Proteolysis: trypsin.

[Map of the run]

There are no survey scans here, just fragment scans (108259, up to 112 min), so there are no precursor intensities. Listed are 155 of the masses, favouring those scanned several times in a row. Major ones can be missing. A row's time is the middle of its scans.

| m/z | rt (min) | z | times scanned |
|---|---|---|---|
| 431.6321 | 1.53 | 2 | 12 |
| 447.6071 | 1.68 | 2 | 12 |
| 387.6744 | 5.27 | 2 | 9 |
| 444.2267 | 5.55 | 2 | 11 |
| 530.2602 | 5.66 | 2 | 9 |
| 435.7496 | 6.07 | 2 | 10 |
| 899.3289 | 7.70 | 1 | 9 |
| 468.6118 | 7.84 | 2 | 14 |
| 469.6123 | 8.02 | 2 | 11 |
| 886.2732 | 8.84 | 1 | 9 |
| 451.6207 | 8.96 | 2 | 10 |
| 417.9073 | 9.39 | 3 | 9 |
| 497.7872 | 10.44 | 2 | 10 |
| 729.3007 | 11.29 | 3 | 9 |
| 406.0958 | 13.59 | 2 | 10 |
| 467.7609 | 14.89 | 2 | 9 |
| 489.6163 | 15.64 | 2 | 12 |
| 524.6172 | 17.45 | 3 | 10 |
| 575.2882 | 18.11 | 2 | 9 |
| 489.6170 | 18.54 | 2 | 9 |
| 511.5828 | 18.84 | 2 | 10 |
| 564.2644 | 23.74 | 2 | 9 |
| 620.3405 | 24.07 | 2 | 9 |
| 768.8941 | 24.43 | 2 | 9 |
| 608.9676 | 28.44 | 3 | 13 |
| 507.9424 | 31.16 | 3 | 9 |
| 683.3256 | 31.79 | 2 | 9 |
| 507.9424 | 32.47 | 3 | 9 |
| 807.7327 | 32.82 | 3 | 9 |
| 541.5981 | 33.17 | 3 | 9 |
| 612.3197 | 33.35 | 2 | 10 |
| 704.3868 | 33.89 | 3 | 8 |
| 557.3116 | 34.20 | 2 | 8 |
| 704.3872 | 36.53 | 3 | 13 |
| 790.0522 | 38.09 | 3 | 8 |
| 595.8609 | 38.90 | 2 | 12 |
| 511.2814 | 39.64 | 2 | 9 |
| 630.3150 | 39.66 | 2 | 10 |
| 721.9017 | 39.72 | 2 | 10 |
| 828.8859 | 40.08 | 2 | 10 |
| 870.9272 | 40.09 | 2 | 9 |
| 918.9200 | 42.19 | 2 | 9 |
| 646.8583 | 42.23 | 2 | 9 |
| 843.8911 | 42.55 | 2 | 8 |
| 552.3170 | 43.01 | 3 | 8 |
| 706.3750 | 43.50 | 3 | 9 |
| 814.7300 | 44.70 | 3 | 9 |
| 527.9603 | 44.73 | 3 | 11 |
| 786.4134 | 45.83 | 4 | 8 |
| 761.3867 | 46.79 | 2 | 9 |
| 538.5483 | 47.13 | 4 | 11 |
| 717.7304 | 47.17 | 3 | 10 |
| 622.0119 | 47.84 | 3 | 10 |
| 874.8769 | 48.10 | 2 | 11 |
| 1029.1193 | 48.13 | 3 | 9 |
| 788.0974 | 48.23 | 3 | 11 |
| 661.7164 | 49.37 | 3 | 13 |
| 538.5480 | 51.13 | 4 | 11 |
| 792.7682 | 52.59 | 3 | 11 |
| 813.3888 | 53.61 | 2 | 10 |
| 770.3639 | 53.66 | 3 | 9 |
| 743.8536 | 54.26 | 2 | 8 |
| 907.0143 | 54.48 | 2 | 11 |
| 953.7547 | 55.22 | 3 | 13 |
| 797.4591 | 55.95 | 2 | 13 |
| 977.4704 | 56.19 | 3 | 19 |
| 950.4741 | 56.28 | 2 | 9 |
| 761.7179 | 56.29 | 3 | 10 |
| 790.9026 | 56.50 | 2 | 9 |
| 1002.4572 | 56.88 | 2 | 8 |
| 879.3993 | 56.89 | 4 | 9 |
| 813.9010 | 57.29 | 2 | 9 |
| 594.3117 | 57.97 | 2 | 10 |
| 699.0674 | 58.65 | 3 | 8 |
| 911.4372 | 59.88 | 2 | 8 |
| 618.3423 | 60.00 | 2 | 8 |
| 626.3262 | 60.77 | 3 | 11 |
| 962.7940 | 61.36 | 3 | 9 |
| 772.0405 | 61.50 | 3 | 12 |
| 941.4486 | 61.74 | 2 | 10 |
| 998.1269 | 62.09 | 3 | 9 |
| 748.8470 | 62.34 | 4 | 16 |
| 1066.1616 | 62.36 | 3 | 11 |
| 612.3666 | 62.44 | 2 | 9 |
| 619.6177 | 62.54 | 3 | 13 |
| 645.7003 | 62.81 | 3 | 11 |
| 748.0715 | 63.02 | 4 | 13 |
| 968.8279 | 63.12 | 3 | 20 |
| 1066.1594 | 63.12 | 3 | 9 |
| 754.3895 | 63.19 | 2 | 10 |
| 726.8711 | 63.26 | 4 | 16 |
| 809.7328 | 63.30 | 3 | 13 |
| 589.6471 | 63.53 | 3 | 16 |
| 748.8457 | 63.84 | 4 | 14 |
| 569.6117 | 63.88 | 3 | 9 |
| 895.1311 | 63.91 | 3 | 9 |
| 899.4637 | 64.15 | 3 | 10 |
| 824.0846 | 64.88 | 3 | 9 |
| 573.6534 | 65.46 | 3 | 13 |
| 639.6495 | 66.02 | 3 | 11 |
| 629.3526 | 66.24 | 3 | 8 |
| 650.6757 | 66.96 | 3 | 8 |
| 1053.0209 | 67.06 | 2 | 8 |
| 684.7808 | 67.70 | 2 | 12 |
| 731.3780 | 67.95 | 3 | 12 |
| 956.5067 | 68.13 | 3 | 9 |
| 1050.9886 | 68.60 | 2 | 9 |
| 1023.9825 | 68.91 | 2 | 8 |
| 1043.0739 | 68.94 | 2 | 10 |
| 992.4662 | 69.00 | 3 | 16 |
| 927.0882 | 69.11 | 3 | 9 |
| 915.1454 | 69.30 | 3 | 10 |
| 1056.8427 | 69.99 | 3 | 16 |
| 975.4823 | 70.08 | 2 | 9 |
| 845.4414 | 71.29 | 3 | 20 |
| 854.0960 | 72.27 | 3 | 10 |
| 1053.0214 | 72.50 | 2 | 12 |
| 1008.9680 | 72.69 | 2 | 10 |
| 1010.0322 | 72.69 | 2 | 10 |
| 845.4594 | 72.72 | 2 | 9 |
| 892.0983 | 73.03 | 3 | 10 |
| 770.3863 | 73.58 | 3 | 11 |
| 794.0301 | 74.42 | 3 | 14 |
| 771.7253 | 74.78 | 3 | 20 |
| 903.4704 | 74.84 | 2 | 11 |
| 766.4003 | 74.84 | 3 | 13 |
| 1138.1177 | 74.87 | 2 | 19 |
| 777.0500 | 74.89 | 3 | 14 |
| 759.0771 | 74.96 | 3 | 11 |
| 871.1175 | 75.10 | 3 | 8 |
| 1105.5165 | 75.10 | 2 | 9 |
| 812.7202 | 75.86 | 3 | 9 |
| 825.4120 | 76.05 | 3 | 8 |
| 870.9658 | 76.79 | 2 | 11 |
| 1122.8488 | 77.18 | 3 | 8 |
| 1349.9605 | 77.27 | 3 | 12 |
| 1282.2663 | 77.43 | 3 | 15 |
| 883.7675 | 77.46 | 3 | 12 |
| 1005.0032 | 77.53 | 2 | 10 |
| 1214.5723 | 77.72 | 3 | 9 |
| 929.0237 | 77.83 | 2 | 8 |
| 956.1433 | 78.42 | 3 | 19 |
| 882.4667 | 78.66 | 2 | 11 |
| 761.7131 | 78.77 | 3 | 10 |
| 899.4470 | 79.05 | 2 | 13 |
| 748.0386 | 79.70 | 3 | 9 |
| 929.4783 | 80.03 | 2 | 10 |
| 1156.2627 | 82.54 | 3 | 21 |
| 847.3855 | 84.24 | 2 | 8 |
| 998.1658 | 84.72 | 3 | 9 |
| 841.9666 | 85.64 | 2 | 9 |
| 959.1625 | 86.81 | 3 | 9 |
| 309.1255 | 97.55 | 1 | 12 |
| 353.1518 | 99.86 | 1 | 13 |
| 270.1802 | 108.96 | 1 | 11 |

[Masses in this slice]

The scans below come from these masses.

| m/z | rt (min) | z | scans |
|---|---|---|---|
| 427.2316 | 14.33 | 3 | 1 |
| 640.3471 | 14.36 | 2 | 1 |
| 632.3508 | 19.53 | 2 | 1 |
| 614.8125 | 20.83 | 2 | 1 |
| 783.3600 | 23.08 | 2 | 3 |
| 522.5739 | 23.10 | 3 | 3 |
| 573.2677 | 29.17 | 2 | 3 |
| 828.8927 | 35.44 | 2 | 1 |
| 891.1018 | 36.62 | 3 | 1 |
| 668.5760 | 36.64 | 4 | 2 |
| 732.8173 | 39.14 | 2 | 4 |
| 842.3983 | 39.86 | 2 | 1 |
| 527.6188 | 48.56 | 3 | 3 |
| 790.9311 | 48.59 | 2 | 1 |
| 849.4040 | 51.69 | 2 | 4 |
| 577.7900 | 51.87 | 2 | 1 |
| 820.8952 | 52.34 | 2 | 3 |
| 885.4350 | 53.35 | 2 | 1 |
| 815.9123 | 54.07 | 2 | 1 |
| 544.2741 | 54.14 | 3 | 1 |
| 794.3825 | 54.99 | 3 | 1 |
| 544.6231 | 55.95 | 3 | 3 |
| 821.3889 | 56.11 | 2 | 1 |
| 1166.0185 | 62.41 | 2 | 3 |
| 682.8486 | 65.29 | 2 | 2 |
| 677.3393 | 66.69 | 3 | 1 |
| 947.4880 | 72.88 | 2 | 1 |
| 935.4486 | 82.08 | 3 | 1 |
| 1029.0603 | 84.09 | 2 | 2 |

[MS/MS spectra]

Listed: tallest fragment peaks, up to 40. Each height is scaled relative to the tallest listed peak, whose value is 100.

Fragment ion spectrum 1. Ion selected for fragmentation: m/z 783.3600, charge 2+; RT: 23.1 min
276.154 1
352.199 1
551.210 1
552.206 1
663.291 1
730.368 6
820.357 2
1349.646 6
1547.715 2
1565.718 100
Putative IDs: {"TDGFERPVLC[Carbamidomethyl]DEK": 0.90}
Assignments: 276.154 is y2 | 551.210 is y4 | 1349.646 is y11 | 1565.718 is precursor

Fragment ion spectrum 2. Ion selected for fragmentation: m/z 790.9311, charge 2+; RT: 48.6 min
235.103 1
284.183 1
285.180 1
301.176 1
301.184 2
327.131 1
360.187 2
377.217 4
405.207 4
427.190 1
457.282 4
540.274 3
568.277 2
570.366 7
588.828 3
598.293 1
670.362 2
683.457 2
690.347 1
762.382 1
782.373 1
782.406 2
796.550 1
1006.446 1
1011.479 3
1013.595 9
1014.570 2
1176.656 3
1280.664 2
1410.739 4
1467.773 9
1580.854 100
Putative IDs: {"IGAYYGC[Carbamidomethyl]LLLRPGK": 0.99}
Assignments: 301.184 is y3 | 377.217 is a4 | 405.207 is b4 | 457.282 is y4 | 540.274 is a5 | 568.277 is b5 | 570.366 is y5 | 588.828 is y10++ | 670.362 is y11++ | 683.457 is y6 | 782.406 is precursor-NH3++ | 796.550 is y7 | 1011.479 is b9 | 1013.595 is y9 | 1176.656 is y10 | 1280.664 is b11 | 1410.739 is y12 | 1467.773 is y13 | 1580.854 is precursor

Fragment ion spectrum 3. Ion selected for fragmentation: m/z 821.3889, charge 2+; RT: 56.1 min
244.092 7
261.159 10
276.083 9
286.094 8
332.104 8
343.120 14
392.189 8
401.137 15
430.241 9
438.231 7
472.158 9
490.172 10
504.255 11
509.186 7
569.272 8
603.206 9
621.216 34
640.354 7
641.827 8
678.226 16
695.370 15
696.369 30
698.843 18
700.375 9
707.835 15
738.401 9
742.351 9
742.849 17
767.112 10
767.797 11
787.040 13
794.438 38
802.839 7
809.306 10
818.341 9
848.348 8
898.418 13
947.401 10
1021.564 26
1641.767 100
Putative IDs: {"GTSDQ[Deamidated]MGGIVSAVYGAK": 0.98}
Assignments: 343.120 is b4-H2O | 438.231 is y4 | 490.172 is b5 | 603.206 is b6-H2O | 621.216 is b6 | 678.226 is b7 | 695.370 is y7 | 698.843 is y14++ | 742.351 is y15++ | 794.438 is y8 | 848.348 is b9 | 947.401 is b10 | 1021.564 is y11 | 1641.767 is precursor

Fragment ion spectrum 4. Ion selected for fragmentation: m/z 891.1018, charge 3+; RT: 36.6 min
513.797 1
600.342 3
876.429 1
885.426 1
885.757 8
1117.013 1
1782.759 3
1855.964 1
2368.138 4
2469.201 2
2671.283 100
Putative IDs: {"TTTHSQC[Carbamidomethyl]TEEELLDQGIKPNTIR": 0.60}
Assignments: 513.797 is y9++ | 600.342 is y5 | 885.426 is precursor-NH3+++ | 1855.964 is y16 | 2368.138 is y20 | 2469.201 is y21 | 2671.283 is precursor

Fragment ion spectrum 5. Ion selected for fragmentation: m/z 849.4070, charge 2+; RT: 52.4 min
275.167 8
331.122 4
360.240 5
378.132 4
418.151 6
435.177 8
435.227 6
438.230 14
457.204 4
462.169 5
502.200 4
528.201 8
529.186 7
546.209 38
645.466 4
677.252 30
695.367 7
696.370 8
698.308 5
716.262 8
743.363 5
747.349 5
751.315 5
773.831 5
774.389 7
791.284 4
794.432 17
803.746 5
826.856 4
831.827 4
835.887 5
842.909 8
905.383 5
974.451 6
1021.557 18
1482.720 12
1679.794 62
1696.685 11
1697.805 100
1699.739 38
Compared with scan 3, the neutral mass is about 56.04 Da heavier. Recurring here: scan 3's y4, y7, y8 and y11. Shifted by that mass: scan 3's b5 to 546.209, b6 to 677.252.
Putative IDs: {"[Carbamidomethyl]-GTSDQMGGIVSAVYGAK": 0.75}
Assignments: 275.167 is y3 | 331.122 is SDQ internal | 418.151 is b4 | 438.230 is y4 | 528.201 is b5-H2O | 529.186 is b5-NH3 | 546.209 is b5 | 677.252 is b6 | 695.367 is y7 | 716.262 is b7-H2O | 791.284 is b8 | 794.432 is y8 | 1021.557 is y11 | 1482.720 is y15 | 1697.805 is precursor

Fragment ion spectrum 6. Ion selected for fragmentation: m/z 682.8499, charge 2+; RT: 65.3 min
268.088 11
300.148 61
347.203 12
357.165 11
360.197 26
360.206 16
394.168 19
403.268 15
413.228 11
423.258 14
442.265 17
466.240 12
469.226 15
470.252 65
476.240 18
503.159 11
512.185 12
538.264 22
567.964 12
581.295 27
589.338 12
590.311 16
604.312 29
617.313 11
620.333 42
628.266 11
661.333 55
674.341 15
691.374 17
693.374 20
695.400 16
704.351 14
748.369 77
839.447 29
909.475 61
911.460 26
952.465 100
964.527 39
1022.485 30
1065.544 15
Putative IDs: {"GEILGFSGLMGAGR": 0.99}
Assignments: 300.148 is b3 | 360.197 is y4 | 413.228 is b4 | 470.252 is b5 | 581.295 is y12-NH3++ | 604.312 is y6 | 617.313 is b6 | 661.333 is y7 | 674.341 is precursor-NH3++ | 704.351 is b7 | 748.369 is y8 | 952.465 is y10 | 1065.544 is y11

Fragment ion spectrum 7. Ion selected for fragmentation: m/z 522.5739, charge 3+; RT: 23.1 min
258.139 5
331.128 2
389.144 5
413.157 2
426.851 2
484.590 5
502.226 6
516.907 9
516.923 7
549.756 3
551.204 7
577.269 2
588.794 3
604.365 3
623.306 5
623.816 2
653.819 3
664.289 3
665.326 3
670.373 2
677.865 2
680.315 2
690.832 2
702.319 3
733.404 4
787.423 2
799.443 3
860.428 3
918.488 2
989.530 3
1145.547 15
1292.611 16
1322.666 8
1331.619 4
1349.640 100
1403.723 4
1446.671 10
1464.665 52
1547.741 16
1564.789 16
Putative IDs: {"TDGFERPVLC[Carbamidomethyl]DEK": 0.99}
Assignments: 258.139 is y2-H2O | 389.144 is LC[Carbamidomethyl]D internal | 516.907 is precursor-NH3+++ | 551.204 is y4 | 664.289 is y5 | 1145.547 is y9 | 1292.611 is y10 | 1331.619 is y11-H2O | 1349.640 is y11 | 1446.671 is y12-H2O | 1464.665 is y12

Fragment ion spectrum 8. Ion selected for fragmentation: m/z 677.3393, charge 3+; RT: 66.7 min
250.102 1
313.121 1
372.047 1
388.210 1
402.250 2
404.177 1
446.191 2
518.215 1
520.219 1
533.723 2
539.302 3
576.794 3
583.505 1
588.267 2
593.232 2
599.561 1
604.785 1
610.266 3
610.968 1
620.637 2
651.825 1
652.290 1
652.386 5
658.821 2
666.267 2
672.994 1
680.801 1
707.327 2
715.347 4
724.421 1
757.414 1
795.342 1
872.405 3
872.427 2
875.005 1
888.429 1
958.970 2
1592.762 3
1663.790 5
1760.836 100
Putative IDs: {"LGVPAYNYWNEALHGVAR": 0.99}
Assignments: 402.250 is y4 | 539.302 is y5 | 576.794 is y10++ | 593.232 is YWNE internal | 652.386 is y6 | 715.347 is y12++ | 795.342 is PAYNYW internal | 872.405 is y15-NH3++ | 958.970 is y17++ | 1592.762 is y13 | 1663.790 is y14 | 1760.836 is y15

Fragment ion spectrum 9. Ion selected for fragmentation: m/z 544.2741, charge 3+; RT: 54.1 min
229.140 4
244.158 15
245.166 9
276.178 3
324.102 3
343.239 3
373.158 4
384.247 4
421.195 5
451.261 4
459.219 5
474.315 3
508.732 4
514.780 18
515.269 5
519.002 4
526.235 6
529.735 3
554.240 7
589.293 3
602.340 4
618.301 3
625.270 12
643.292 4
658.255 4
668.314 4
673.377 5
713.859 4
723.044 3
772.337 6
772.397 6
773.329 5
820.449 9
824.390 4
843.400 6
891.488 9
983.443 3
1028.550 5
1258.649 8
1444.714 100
Putative IDs: {"SVGEMVHAFASATVPK": 0.99}
Assignments: 343.239 is y3 | 514.780 is y10++ | 515.269 is y15+++ | 602.340 is y6 | 673.377 is y7 | 713.859 is y14-H2O++ | 772.397 is y15++ | 820.449 is y8 | 891.488 is y9 | 1028.550 is y10 | 1258.649 is y12 | 1444.714 is y14

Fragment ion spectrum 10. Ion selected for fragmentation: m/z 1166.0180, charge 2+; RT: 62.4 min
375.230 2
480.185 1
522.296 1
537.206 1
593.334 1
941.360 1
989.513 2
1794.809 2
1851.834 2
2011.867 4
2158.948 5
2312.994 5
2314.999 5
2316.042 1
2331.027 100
Putative IDs: {"TAFC[Carbamidomethyl]GPC[Carbamidomethyl]FGAGDTPANNAFSIR": 0.90}
Assignments: 375.230 is y3 | 480.185 is b4 | 522.296 is y4 | 537.206 is b5 | 593.334 is y5 | 941.360 is b8 | 989.513 is y9 | 1794.809 is y17 | 1851.834 is y18 | 2011.867 is y19 | 2158.948 is y20

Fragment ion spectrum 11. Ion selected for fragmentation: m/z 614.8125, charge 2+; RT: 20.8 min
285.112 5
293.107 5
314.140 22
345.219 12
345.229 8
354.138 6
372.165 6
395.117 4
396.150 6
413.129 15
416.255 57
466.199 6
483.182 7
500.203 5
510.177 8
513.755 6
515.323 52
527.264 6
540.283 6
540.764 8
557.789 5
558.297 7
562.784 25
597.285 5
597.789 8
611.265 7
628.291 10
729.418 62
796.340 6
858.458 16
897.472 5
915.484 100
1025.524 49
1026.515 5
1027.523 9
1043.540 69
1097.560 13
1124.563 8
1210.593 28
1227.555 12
Putative IDs: {"NAQGEDVVAGIR": 0.99}
Assignments: 314.140 is b3 | 345.219 is y3 | 354.138 is b4-NH3 | 416.255 is y4 | 483.182 is b5-NH3 | 500.203 is b5 | 513.755 is y10-NH3++ | 515.323 is y5 | 557.789 is y11++ | 729.418 is y7 | 796.340 is b8-NH3 | 858.458 is y8 | 897.472 is y9-H2O | 915.484 is y9 | 1025.524 is y10-H2O | 1026.515 is y10-NH3 | 1043.540 is y10 | 1097.560 is y11-NH3

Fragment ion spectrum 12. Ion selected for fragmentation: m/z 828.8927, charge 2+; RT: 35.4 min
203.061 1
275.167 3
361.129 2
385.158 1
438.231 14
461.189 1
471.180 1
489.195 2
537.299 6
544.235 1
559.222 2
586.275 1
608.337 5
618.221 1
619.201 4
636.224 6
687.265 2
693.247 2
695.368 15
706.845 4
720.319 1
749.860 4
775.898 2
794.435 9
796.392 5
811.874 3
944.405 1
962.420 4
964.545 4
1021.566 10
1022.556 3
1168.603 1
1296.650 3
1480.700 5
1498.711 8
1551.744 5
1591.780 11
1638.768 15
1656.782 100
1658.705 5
Relative to scan 3, the neutral mass is about 15.01 Da heavier. Recurring here: that scan's y4, y7, y8 and y11. Moved by the same mass, divided by the ion's charge: scan 3's b6 to 636.224, b7 to 693.247, b10 to 962.420, y15++ to 749.860.
Putative IDs: {"GTSDQM[Oxidation]GGIVSAVYGAK": 0.99}
Assignments: 275.167 is y3 | 361.129 is b4 | 438.231 is y4 | 471.180 is b5-H2O | 489.195 is b5 | 537.299 is y5 | 608.337 is y6 | 618.221 is b6-H2O | 619.201 is b6-NH3 | 636.224 is b6 | 693.247 is b7 | 695.368 is y7 | 749.860 is y15++ | 794.435 is y8 | 944.405 is b10-H2O | 962.420 is b10 | 964.545 is y10 | 1021.566 is y11 | 1168.603 is y12 | 1296.650 is y13 | 1480.700 is y15-H2O | 1498.711 is y15 | 1656.782 is precursor

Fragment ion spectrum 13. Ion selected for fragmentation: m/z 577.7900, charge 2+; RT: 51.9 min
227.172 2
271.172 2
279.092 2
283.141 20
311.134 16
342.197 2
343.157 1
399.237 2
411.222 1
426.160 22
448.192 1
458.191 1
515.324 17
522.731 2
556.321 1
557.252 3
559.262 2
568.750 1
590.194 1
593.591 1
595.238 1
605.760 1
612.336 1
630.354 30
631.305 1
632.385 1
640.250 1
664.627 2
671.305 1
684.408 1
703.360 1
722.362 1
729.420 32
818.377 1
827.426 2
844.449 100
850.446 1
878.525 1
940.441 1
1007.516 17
Putative IDs: {"FYDVDNIIR": 0.99}
Assignments: 227.172 is II internal | 271.172 is y2-NH3 | 279.092 is YD internal | 283.141 is a2 | 311.134 is b2 | 343.157 is DNI internal | 426.160 is b3 | 515.324 is y4 | 612.336 is y5-H2O | 630.354 is y5 | 640.250 is b5 | 729.420 is y6 | 827.426 is y7-NH3 | 844.449 is y7 | 1007.516 is y8

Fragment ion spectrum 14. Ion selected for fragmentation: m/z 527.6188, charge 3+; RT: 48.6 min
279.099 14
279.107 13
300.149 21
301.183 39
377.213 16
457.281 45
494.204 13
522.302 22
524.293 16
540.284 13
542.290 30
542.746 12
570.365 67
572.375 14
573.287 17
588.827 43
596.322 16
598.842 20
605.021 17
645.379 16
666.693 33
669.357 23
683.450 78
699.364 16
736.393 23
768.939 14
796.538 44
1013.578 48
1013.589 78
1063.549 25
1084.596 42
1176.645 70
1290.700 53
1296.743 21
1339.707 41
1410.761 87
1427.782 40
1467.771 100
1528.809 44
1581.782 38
Same neutral mass as scan 2, at another charge and at about the same time. The peaks in common include that scan's y5, y6, y7, y9, y10, y10++, y12 and y13.
Putative IDs: {"IGAYYGC[Carbamidomethyl]LLLRPGK": 0.99}
Assignments: 301.183 is y3 | 457.281 is y4 | 494.204 is YGC[Carbamidomethyl]L internal | 570.365 is y5 | 588.827 is y10++ | 683.450 is y6 | 796.538 is y7 | 1013.589 is y9 | 1176.645 is y10 | 1339.707 is y11 | 1410.761 is y12 | 1467.771 is y13

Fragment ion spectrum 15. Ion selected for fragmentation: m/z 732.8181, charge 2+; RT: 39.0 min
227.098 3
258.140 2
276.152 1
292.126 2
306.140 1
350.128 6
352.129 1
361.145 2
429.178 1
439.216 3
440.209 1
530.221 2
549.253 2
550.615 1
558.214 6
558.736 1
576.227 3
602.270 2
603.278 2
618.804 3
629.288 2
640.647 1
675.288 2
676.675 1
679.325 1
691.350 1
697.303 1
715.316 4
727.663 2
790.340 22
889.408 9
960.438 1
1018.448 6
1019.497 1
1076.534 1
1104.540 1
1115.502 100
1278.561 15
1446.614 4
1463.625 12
Putative IDs: {"EGYPEVGMYYEK": 0.99}
Assignments: 258.140 is y2-H2O | 276.152 is y2 | 350.128 is b3 | 352.129 is GMY internal | 429.178 is b4-H2O | 439.216 is y3 | 549.253 is y9-H2O++ | 558.214 is b5-H2O | 576.227 is b5 | 675.288 is b6 | 790.340 is y6 | 889.408 is y7 | 1018.448 is y8 | 1115.502 is y9 | 1278.561 is y10

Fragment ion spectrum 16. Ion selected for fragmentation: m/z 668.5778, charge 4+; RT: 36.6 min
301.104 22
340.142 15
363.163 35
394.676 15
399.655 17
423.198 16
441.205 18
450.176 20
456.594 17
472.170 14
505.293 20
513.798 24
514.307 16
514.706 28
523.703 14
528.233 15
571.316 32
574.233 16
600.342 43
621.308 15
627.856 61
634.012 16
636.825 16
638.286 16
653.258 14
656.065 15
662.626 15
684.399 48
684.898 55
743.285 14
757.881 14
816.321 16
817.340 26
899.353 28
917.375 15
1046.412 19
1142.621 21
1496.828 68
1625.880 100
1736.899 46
Putative IDs: {"TTTHSQC[Carbamidomethyl]TEEELLDQGIKPNTIR": 0.99}
Assignments: 399.655 is b7-H2O++ | 423.198 is b4-H2O | 441.205 is b4 | 456.594 is y12+++ | 505.293 is y9-NH3++ | 513.798 is y9++ | 514.706 is b9-H2O++ | 523.703 is b9++ | 528.233 is b5 | 571.316 is y10++ | 600.342 is y5 | 627.856 is y11++ | 638.286 is b6-H2O | 684.399 is y12++ | 684.898 is y12++ M+1 | 816.321 is b7 | 899.353 is b8-H2O | 917.375 is b8 | 1046.412 is b9 | 1496.828 is y13 | 1625.880 is y14 | 1736.899 is y15-H2O

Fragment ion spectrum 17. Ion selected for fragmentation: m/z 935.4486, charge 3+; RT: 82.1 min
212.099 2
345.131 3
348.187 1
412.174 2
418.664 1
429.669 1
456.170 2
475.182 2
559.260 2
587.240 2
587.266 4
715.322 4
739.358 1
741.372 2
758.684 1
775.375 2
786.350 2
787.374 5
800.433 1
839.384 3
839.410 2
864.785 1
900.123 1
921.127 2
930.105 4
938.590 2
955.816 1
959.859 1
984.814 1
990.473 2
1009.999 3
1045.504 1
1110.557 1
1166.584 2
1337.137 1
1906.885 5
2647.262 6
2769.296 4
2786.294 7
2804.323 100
Putative IDs: {"ASADELQAIIDEAWKNPEFQEASKN": 0.90}
Assignments: 348.187 is y3 | 456.170 is b5-H2O | 587.266 is b6 | 715.322 is b7 | 739.358 is y12++ | 786.350 is b8 | 839.410 is y14++ | 1009.999 is y17++ | 1045.504 is y18++ | 2804.323 is precursor

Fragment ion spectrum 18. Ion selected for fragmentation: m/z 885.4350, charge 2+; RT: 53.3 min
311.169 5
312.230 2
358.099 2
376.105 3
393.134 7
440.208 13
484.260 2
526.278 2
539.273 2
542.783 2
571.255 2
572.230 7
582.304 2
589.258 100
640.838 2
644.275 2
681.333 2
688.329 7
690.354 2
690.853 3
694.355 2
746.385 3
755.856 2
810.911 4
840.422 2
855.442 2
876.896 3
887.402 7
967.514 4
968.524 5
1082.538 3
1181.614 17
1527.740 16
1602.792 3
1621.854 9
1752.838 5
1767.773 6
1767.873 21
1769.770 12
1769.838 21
Putative IDs: {"ELPTREQIDVPVNEM": 0.90}
Assignments: 311.169 is PVN internal | 393.134 is y3 | 440.208 is PVNE internal | 484.260 is b8++ | 571.255 is y5-H2O | 572.230 is y5-NH3 | 582.304 is b10-H2O++ | 589.258 is y5 | 688.329 is y6 | 746.385 is b13++ | 755.856 is y13-NH3++ | 810.911 is b14++ | 967.514 is b8 | 1082.538 is b9 | 1181.614 is b10 | 1527.740 is y13 | 1602.792 is b14-H2O

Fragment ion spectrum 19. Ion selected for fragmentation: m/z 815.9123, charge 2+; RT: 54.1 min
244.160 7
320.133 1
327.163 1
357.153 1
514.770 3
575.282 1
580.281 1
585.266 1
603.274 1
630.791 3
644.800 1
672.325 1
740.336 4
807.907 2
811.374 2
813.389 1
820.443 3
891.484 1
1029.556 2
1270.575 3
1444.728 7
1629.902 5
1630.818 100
The same neutral mass as scan 9, in a different charge state and at about the same time. The peaks in common include that scan's y8, y9, y10++ and y14.
Putative IDs: {"SVGEMVHAFASATVPK": 0.90}
Assignments: 244.160 is y2 | 514.770 is y10++ | 575.282 is a6 | 585.266 is b6-H2O | 603.274 is b6 | 644.800 is b13++ | 740.336 is b7 | 811.374 is b8 | 820.443 is y8 | 891.484 is y9 | 1270.575 is b13-H2O | 1444.728 is y14 | 1630.818 is precursor

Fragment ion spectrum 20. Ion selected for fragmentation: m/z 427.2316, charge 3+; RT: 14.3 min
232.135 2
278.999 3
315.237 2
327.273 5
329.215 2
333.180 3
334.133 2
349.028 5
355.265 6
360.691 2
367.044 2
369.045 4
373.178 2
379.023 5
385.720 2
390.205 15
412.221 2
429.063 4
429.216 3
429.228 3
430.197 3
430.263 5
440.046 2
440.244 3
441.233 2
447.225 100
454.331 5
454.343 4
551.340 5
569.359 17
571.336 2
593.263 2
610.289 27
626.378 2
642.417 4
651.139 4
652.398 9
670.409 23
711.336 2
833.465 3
Putative IDs: {"KIIVDTYGGTGR": 0.99}
Assignments: 232.135 is y2 | 327.273 is a3 | 333.180 is y3 | 355.265 is b3 | 373.178 is y4-NH3 | 390.205 is y4 | 429.216 is y5-H2O | 429.228 is IVDT internal | 430.197 is y5-NH3 | 447.225 is y5 | 454.331 is b4 | 551.340 is b5-H2O | 569.359 is b5 | 593.263 is y6-NH3 | 610.289 is y6 | 652.398 is b6-H2O | 670.409 is b6 | 711.336 is y7 | 833.465 is b7

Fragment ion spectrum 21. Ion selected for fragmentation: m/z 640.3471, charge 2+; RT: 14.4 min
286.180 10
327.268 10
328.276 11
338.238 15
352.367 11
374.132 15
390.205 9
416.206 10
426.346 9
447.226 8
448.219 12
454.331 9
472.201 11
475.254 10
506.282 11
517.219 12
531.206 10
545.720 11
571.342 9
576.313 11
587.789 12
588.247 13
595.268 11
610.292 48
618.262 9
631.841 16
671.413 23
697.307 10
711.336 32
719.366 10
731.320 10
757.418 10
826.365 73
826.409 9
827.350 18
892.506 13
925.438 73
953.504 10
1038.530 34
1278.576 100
Same neutral mass as scan 20, in a different charge state and at about the same time. Recurring here: that scan's b4, y4, y5, y6 and y7.
Putative IDs: {"KIIVDTYGGTGR": 0.99}
Assignments: 338.238 is b3-NH3 | 390.205 is y4 | 447.226 is y5 | 454.331 is b4 | 576.313 is y11++ | 610.292 is y6 | 631.841 is precursor-NH3++ | 711.336 is y7 | 826.365 is y8 | 925.438 is y9 | 1038.530 is y10

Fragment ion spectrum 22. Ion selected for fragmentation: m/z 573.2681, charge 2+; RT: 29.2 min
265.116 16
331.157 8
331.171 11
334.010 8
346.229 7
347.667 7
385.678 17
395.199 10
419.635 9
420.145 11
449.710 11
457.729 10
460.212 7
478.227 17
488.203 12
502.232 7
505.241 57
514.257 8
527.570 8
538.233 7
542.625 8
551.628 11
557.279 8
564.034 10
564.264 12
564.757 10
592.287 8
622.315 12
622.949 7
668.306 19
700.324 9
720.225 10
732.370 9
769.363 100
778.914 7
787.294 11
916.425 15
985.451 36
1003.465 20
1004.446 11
Putative IDs: {"AASFTYC[Carbamidomethyl]GLR": 0.90}
Assignments: 265.116 is TY internal | 449.710 is y7-H2O++ | 460.212 is b5-H2O | 478.227 is b5 | 502.232 is y8++ | 505.241 is y4 | 564.264 is precursor-H2O++ | 564.757 is precursor-NH3++ | 668.306 is y5 | 769.363 is y6 | 916.425 is y7 | 985.451 is y8-H2O | 1003.465 is y8

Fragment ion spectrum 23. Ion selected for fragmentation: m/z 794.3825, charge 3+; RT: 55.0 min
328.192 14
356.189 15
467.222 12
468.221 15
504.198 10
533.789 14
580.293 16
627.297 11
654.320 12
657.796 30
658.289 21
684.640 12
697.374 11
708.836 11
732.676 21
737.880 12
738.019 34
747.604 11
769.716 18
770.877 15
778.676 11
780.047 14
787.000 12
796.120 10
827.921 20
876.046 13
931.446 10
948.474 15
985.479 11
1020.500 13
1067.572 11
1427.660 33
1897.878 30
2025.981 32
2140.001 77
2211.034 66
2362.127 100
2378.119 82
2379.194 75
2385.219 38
Putative IDs: {"GIANGAEDILIPEKYDYDEQK": 0.90}
Assignments: 356.189 is b4 | 467.222 is b6-NH3 | 657.796 is y10++ | 770.877 is y12++ | 1067.572 is b11 | 1427.660 is y11 | 1897.878 is y15 | 2025.981 is y17 | 2140.001 is y18 | 2211.034 is y19

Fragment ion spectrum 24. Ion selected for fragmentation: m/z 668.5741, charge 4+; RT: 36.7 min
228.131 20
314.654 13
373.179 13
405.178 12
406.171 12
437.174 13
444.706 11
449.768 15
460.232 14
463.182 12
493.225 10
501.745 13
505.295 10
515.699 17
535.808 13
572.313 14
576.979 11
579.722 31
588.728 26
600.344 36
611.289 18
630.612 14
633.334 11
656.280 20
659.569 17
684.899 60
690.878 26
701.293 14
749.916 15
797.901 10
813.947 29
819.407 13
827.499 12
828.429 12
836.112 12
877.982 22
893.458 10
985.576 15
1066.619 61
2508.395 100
Putative IDs: {"TTTHSQC[Carbamidomethyl]TEEELLDQGIKPNTIR": 0.45}
Assignments: 505.295 is y9-NH3++ | 579.722 is b10-NH3++ | 600.344 is y5 | 877.982 is y15++

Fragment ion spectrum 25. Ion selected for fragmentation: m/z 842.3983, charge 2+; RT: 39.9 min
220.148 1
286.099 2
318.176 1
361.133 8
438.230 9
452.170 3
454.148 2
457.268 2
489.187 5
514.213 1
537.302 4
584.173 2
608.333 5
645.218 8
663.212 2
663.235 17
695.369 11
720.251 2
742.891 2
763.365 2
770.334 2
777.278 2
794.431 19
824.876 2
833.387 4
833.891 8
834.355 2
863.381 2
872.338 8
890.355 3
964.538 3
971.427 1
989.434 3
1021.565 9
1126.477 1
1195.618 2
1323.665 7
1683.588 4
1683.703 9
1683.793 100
Putative IDs: unassigned

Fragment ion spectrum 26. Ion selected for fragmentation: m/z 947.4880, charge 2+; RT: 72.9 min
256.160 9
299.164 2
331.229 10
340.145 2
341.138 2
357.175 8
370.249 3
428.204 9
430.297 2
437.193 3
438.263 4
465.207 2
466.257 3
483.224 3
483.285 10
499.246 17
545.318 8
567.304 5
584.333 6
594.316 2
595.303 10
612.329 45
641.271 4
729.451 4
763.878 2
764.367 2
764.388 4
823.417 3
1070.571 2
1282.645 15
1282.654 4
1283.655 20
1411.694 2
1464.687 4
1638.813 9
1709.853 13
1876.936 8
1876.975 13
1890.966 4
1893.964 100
Putative IDs: {"AIALNEPDPEDAIDVLAK": 0.90}
Assignments: 331.229 is y3 | 357.175 is LNE internal | 430.297 is y4 | 466.257 is b5-NH3 | 483.285 is b5 | 594.316 is b6-H2O | 595.303 is b6-NH3 | 612.329 is b6 | 641.271 is PEDAID internal | 729.451 is y7 | 1070.571 is y10 | 1282.654 is y12 | 1411.694 is y13 | 1464.687 is b14 | 1638.813 is y15 | 1709.853 is y16 | 1893.964 is precursor

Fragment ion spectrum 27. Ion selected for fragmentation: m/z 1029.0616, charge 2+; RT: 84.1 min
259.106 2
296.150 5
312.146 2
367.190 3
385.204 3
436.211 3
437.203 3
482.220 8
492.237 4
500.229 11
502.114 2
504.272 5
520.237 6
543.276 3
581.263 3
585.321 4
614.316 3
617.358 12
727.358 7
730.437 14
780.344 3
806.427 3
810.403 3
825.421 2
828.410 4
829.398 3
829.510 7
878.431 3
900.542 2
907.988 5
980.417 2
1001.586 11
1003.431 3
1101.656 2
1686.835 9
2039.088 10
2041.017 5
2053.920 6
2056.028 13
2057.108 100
Putative IDs: {"ELAADLNTEVTAVLLGSNVK": 0.99}
Assignments: 367.190 is b4-H2O | 385.204 is b4 | 482.220 is b5-H2O | 500.229 is b5 | 504.272 is y5 | 617.358 is y6 | 727.358 is b7 | 730.437 is y7 | 828.410 is b8 | 829.510 is y8 | 900.542 is y9 | 907.988 is y18++ | 1001.586 is y10

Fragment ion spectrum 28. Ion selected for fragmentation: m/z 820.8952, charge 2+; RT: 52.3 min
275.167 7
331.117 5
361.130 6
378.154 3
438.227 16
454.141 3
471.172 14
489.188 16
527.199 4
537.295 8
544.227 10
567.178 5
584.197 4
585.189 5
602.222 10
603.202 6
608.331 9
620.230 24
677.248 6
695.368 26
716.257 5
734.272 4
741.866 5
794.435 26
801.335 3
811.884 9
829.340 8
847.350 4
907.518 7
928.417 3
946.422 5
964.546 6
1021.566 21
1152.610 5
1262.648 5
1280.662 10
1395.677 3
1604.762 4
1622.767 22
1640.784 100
Compared with scan 3, the neutral mass is about 0.99 Da lighter. The peaks in common include that scan's y4, y7, y8 and y11. Moved by the same mass: scan 3's b5 to 489.188, b6 to 620.230, b7 to 677.248, b9 to 847.350, b10 to 946.422.
Putative IDs: {"GTSDQMGGIVSAVYGAK": 0.99}
Assignments: 275.167 is y3 | 361.130 is b4 | 438.227 is y4 | 471.172 is b5-H2O | 489.188 is b5 | 537.295 is y5 | 602.222 is b6-H2O | 603.202 is b6-NH3 | 608.331 is y6 | 620.230 is b6 | 677.248 is b7 | 695.368 is y7 | 716.257 is b8-H2O | 734.272 is b8 | 741.866 is y15++ | 794.435 is y8 | 811.884 is precursor-H2O++ | 829.340 is b9-H2O | 847.350 is b9 | 907.518 is y9 | 928.417 is b10-H2O | 946.422 is b10 | 964.546 is y10 | 1021.566 is y11 | 1152.610 is y12 | 1262.648 is y13-H2O | 1280.662 is y13 | 1395.677 is y14 | 1640.784 is precursor

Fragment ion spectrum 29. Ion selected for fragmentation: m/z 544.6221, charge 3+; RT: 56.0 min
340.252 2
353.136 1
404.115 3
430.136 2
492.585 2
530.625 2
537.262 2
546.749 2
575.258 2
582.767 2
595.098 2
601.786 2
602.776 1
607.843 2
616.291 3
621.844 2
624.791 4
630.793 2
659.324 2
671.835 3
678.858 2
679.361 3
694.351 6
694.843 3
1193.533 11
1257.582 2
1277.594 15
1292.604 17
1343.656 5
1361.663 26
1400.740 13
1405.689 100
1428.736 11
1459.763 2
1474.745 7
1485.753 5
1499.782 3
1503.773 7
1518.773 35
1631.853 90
Putative IDs: none found

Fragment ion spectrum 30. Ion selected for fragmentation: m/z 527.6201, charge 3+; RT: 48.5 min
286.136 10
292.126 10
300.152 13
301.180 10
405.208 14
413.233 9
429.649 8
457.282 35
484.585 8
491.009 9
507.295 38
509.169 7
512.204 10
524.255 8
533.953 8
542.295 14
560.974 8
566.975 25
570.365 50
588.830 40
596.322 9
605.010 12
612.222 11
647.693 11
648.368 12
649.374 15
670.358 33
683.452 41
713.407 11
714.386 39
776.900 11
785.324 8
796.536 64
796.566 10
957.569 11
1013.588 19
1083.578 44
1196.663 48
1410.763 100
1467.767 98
Same precursor as scan 14 and at about the same time. The peaks in common include scan 14's y4, y5, y6, y7, y9, y10++, y12 and y13.
Putative IDs: {"IGAYYGC[Carbamidomethyl]LLLRPGK": 0.99}
Assignments: 292.126 is GAY internal | 301.180 is y3 | 405.208 is b4 | 457.282 is y4 | 507.295 is y9++ | 570.365 is y5 | 588.830 is y10++ | 670.358 is y11++ | 683.452 is y6 | 785.324 is b7 | 796.536 is y7 | 1013.588 is y9 | 1410.763 is y12 | 1467.767 is y13

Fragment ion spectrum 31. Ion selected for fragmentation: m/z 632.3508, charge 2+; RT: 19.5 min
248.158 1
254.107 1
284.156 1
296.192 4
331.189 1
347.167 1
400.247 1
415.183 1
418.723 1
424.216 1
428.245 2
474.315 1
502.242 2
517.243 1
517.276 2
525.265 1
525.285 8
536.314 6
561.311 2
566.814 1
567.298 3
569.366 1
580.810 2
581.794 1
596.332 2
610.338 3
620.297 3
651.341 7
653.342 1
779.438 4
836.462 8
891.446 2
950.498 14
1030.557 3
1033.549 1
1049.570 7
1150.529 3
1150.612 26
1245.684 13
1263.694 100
Putative IDs: {"ITVNGKDYVVR": 0.99}
Assignments: 296.192 is b3-H2O | 428.245 is b4 | 525.285 is y9++ | 536.314 is y4 | 566.814 is y10-H2O++ | 567.298 is y10-NH3++ | 596.332 is b6-NH3 | 651.341 is y5 | 779.438 is y6 | 836.462 is y7 | 891.446 is b8 | 950.498 is y8 | 1049.570 is y9 | 1150.612 is y10 | 1263.694 is precursor

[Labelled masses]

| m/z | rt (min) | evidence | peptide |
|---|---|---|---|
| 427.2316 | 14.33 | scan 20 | KIIVDTYGGTGR |
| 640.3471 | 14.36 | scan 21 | KIIVDTYGGTGR |
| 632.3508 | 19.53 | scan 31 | ITVNGKDYVVR |
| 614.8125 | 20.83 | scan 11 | NAQGEDVVAGIR |
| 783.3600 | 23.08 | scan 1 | TDGFERPVLC[Carbamidomethyl]DEK |
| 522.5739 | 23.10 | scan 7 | TDGFERPVLC[Carbamidomethyl]DEK |
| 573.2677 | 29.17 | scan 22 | AASFTYC[Carbamidomethyl]GLR |
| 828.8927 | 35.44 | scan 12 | GTSDQM[Oxidation]GGIVSAVYGAK |
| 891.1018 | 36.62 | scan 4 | TTTHSQC[Carbamidomethyl]TEEELLDQGIKPNTIR (uncertain) |
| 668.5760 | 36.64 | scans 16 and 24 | TTTHSQC[Carbamidomethyl]TEEELLDQGIKPNTIR |
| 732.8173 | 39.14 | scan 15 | EGYPEVGMYYEK |
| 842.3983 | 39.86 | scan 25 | no label |
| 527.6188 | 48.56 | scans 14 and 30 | IGAYYGC[Carbamidomethyl]LLLRPGK |
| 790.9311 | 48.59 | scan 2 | IGAYYGC[Carbamidomethyl]LLLRPGK |
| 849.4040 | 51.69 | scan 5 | [Carbamidomethyl]-GTSDQMGGIVSAVYGAK (uncertain) |
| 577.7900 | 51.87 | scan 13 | FYDVDNIIR |
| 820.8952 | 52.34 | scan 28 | GTSDQMGGIVSAVYGAK |
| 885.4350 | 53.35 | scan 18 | ELPTREQIDVPVNEM |
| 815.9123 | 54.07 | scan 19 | SVGEMVHAFASATVPK |
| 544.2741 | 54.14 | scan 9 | SVGEMVHAFASATVPK |
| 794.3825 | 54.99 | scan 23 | GIANGAEDILIPEKYDYDEQK |
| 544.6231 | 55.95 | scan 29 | no label |
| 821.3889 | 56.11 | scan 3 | GTSDQ[Deamidated]MGGIVSAVYGAK |
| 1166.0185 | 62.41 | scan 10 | TAFC[Carbamidomethyl]GPC[Carbamidomethyl]FGAGDTPANNAFSIR |
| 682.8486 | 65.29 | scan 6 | GEILGFSGLMGAGR |
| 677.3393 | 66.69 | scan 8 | LGVPAYNYWNEALHGVAR |
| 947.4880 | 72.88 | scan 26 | AIALNEPDPEDAIDVLAK |
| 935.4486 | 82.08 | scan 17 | ASADELQAIIDEAWKNPEFQEASKN |
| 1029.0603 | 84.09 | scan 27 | ELAADLNTEVTAVLLGSNVK |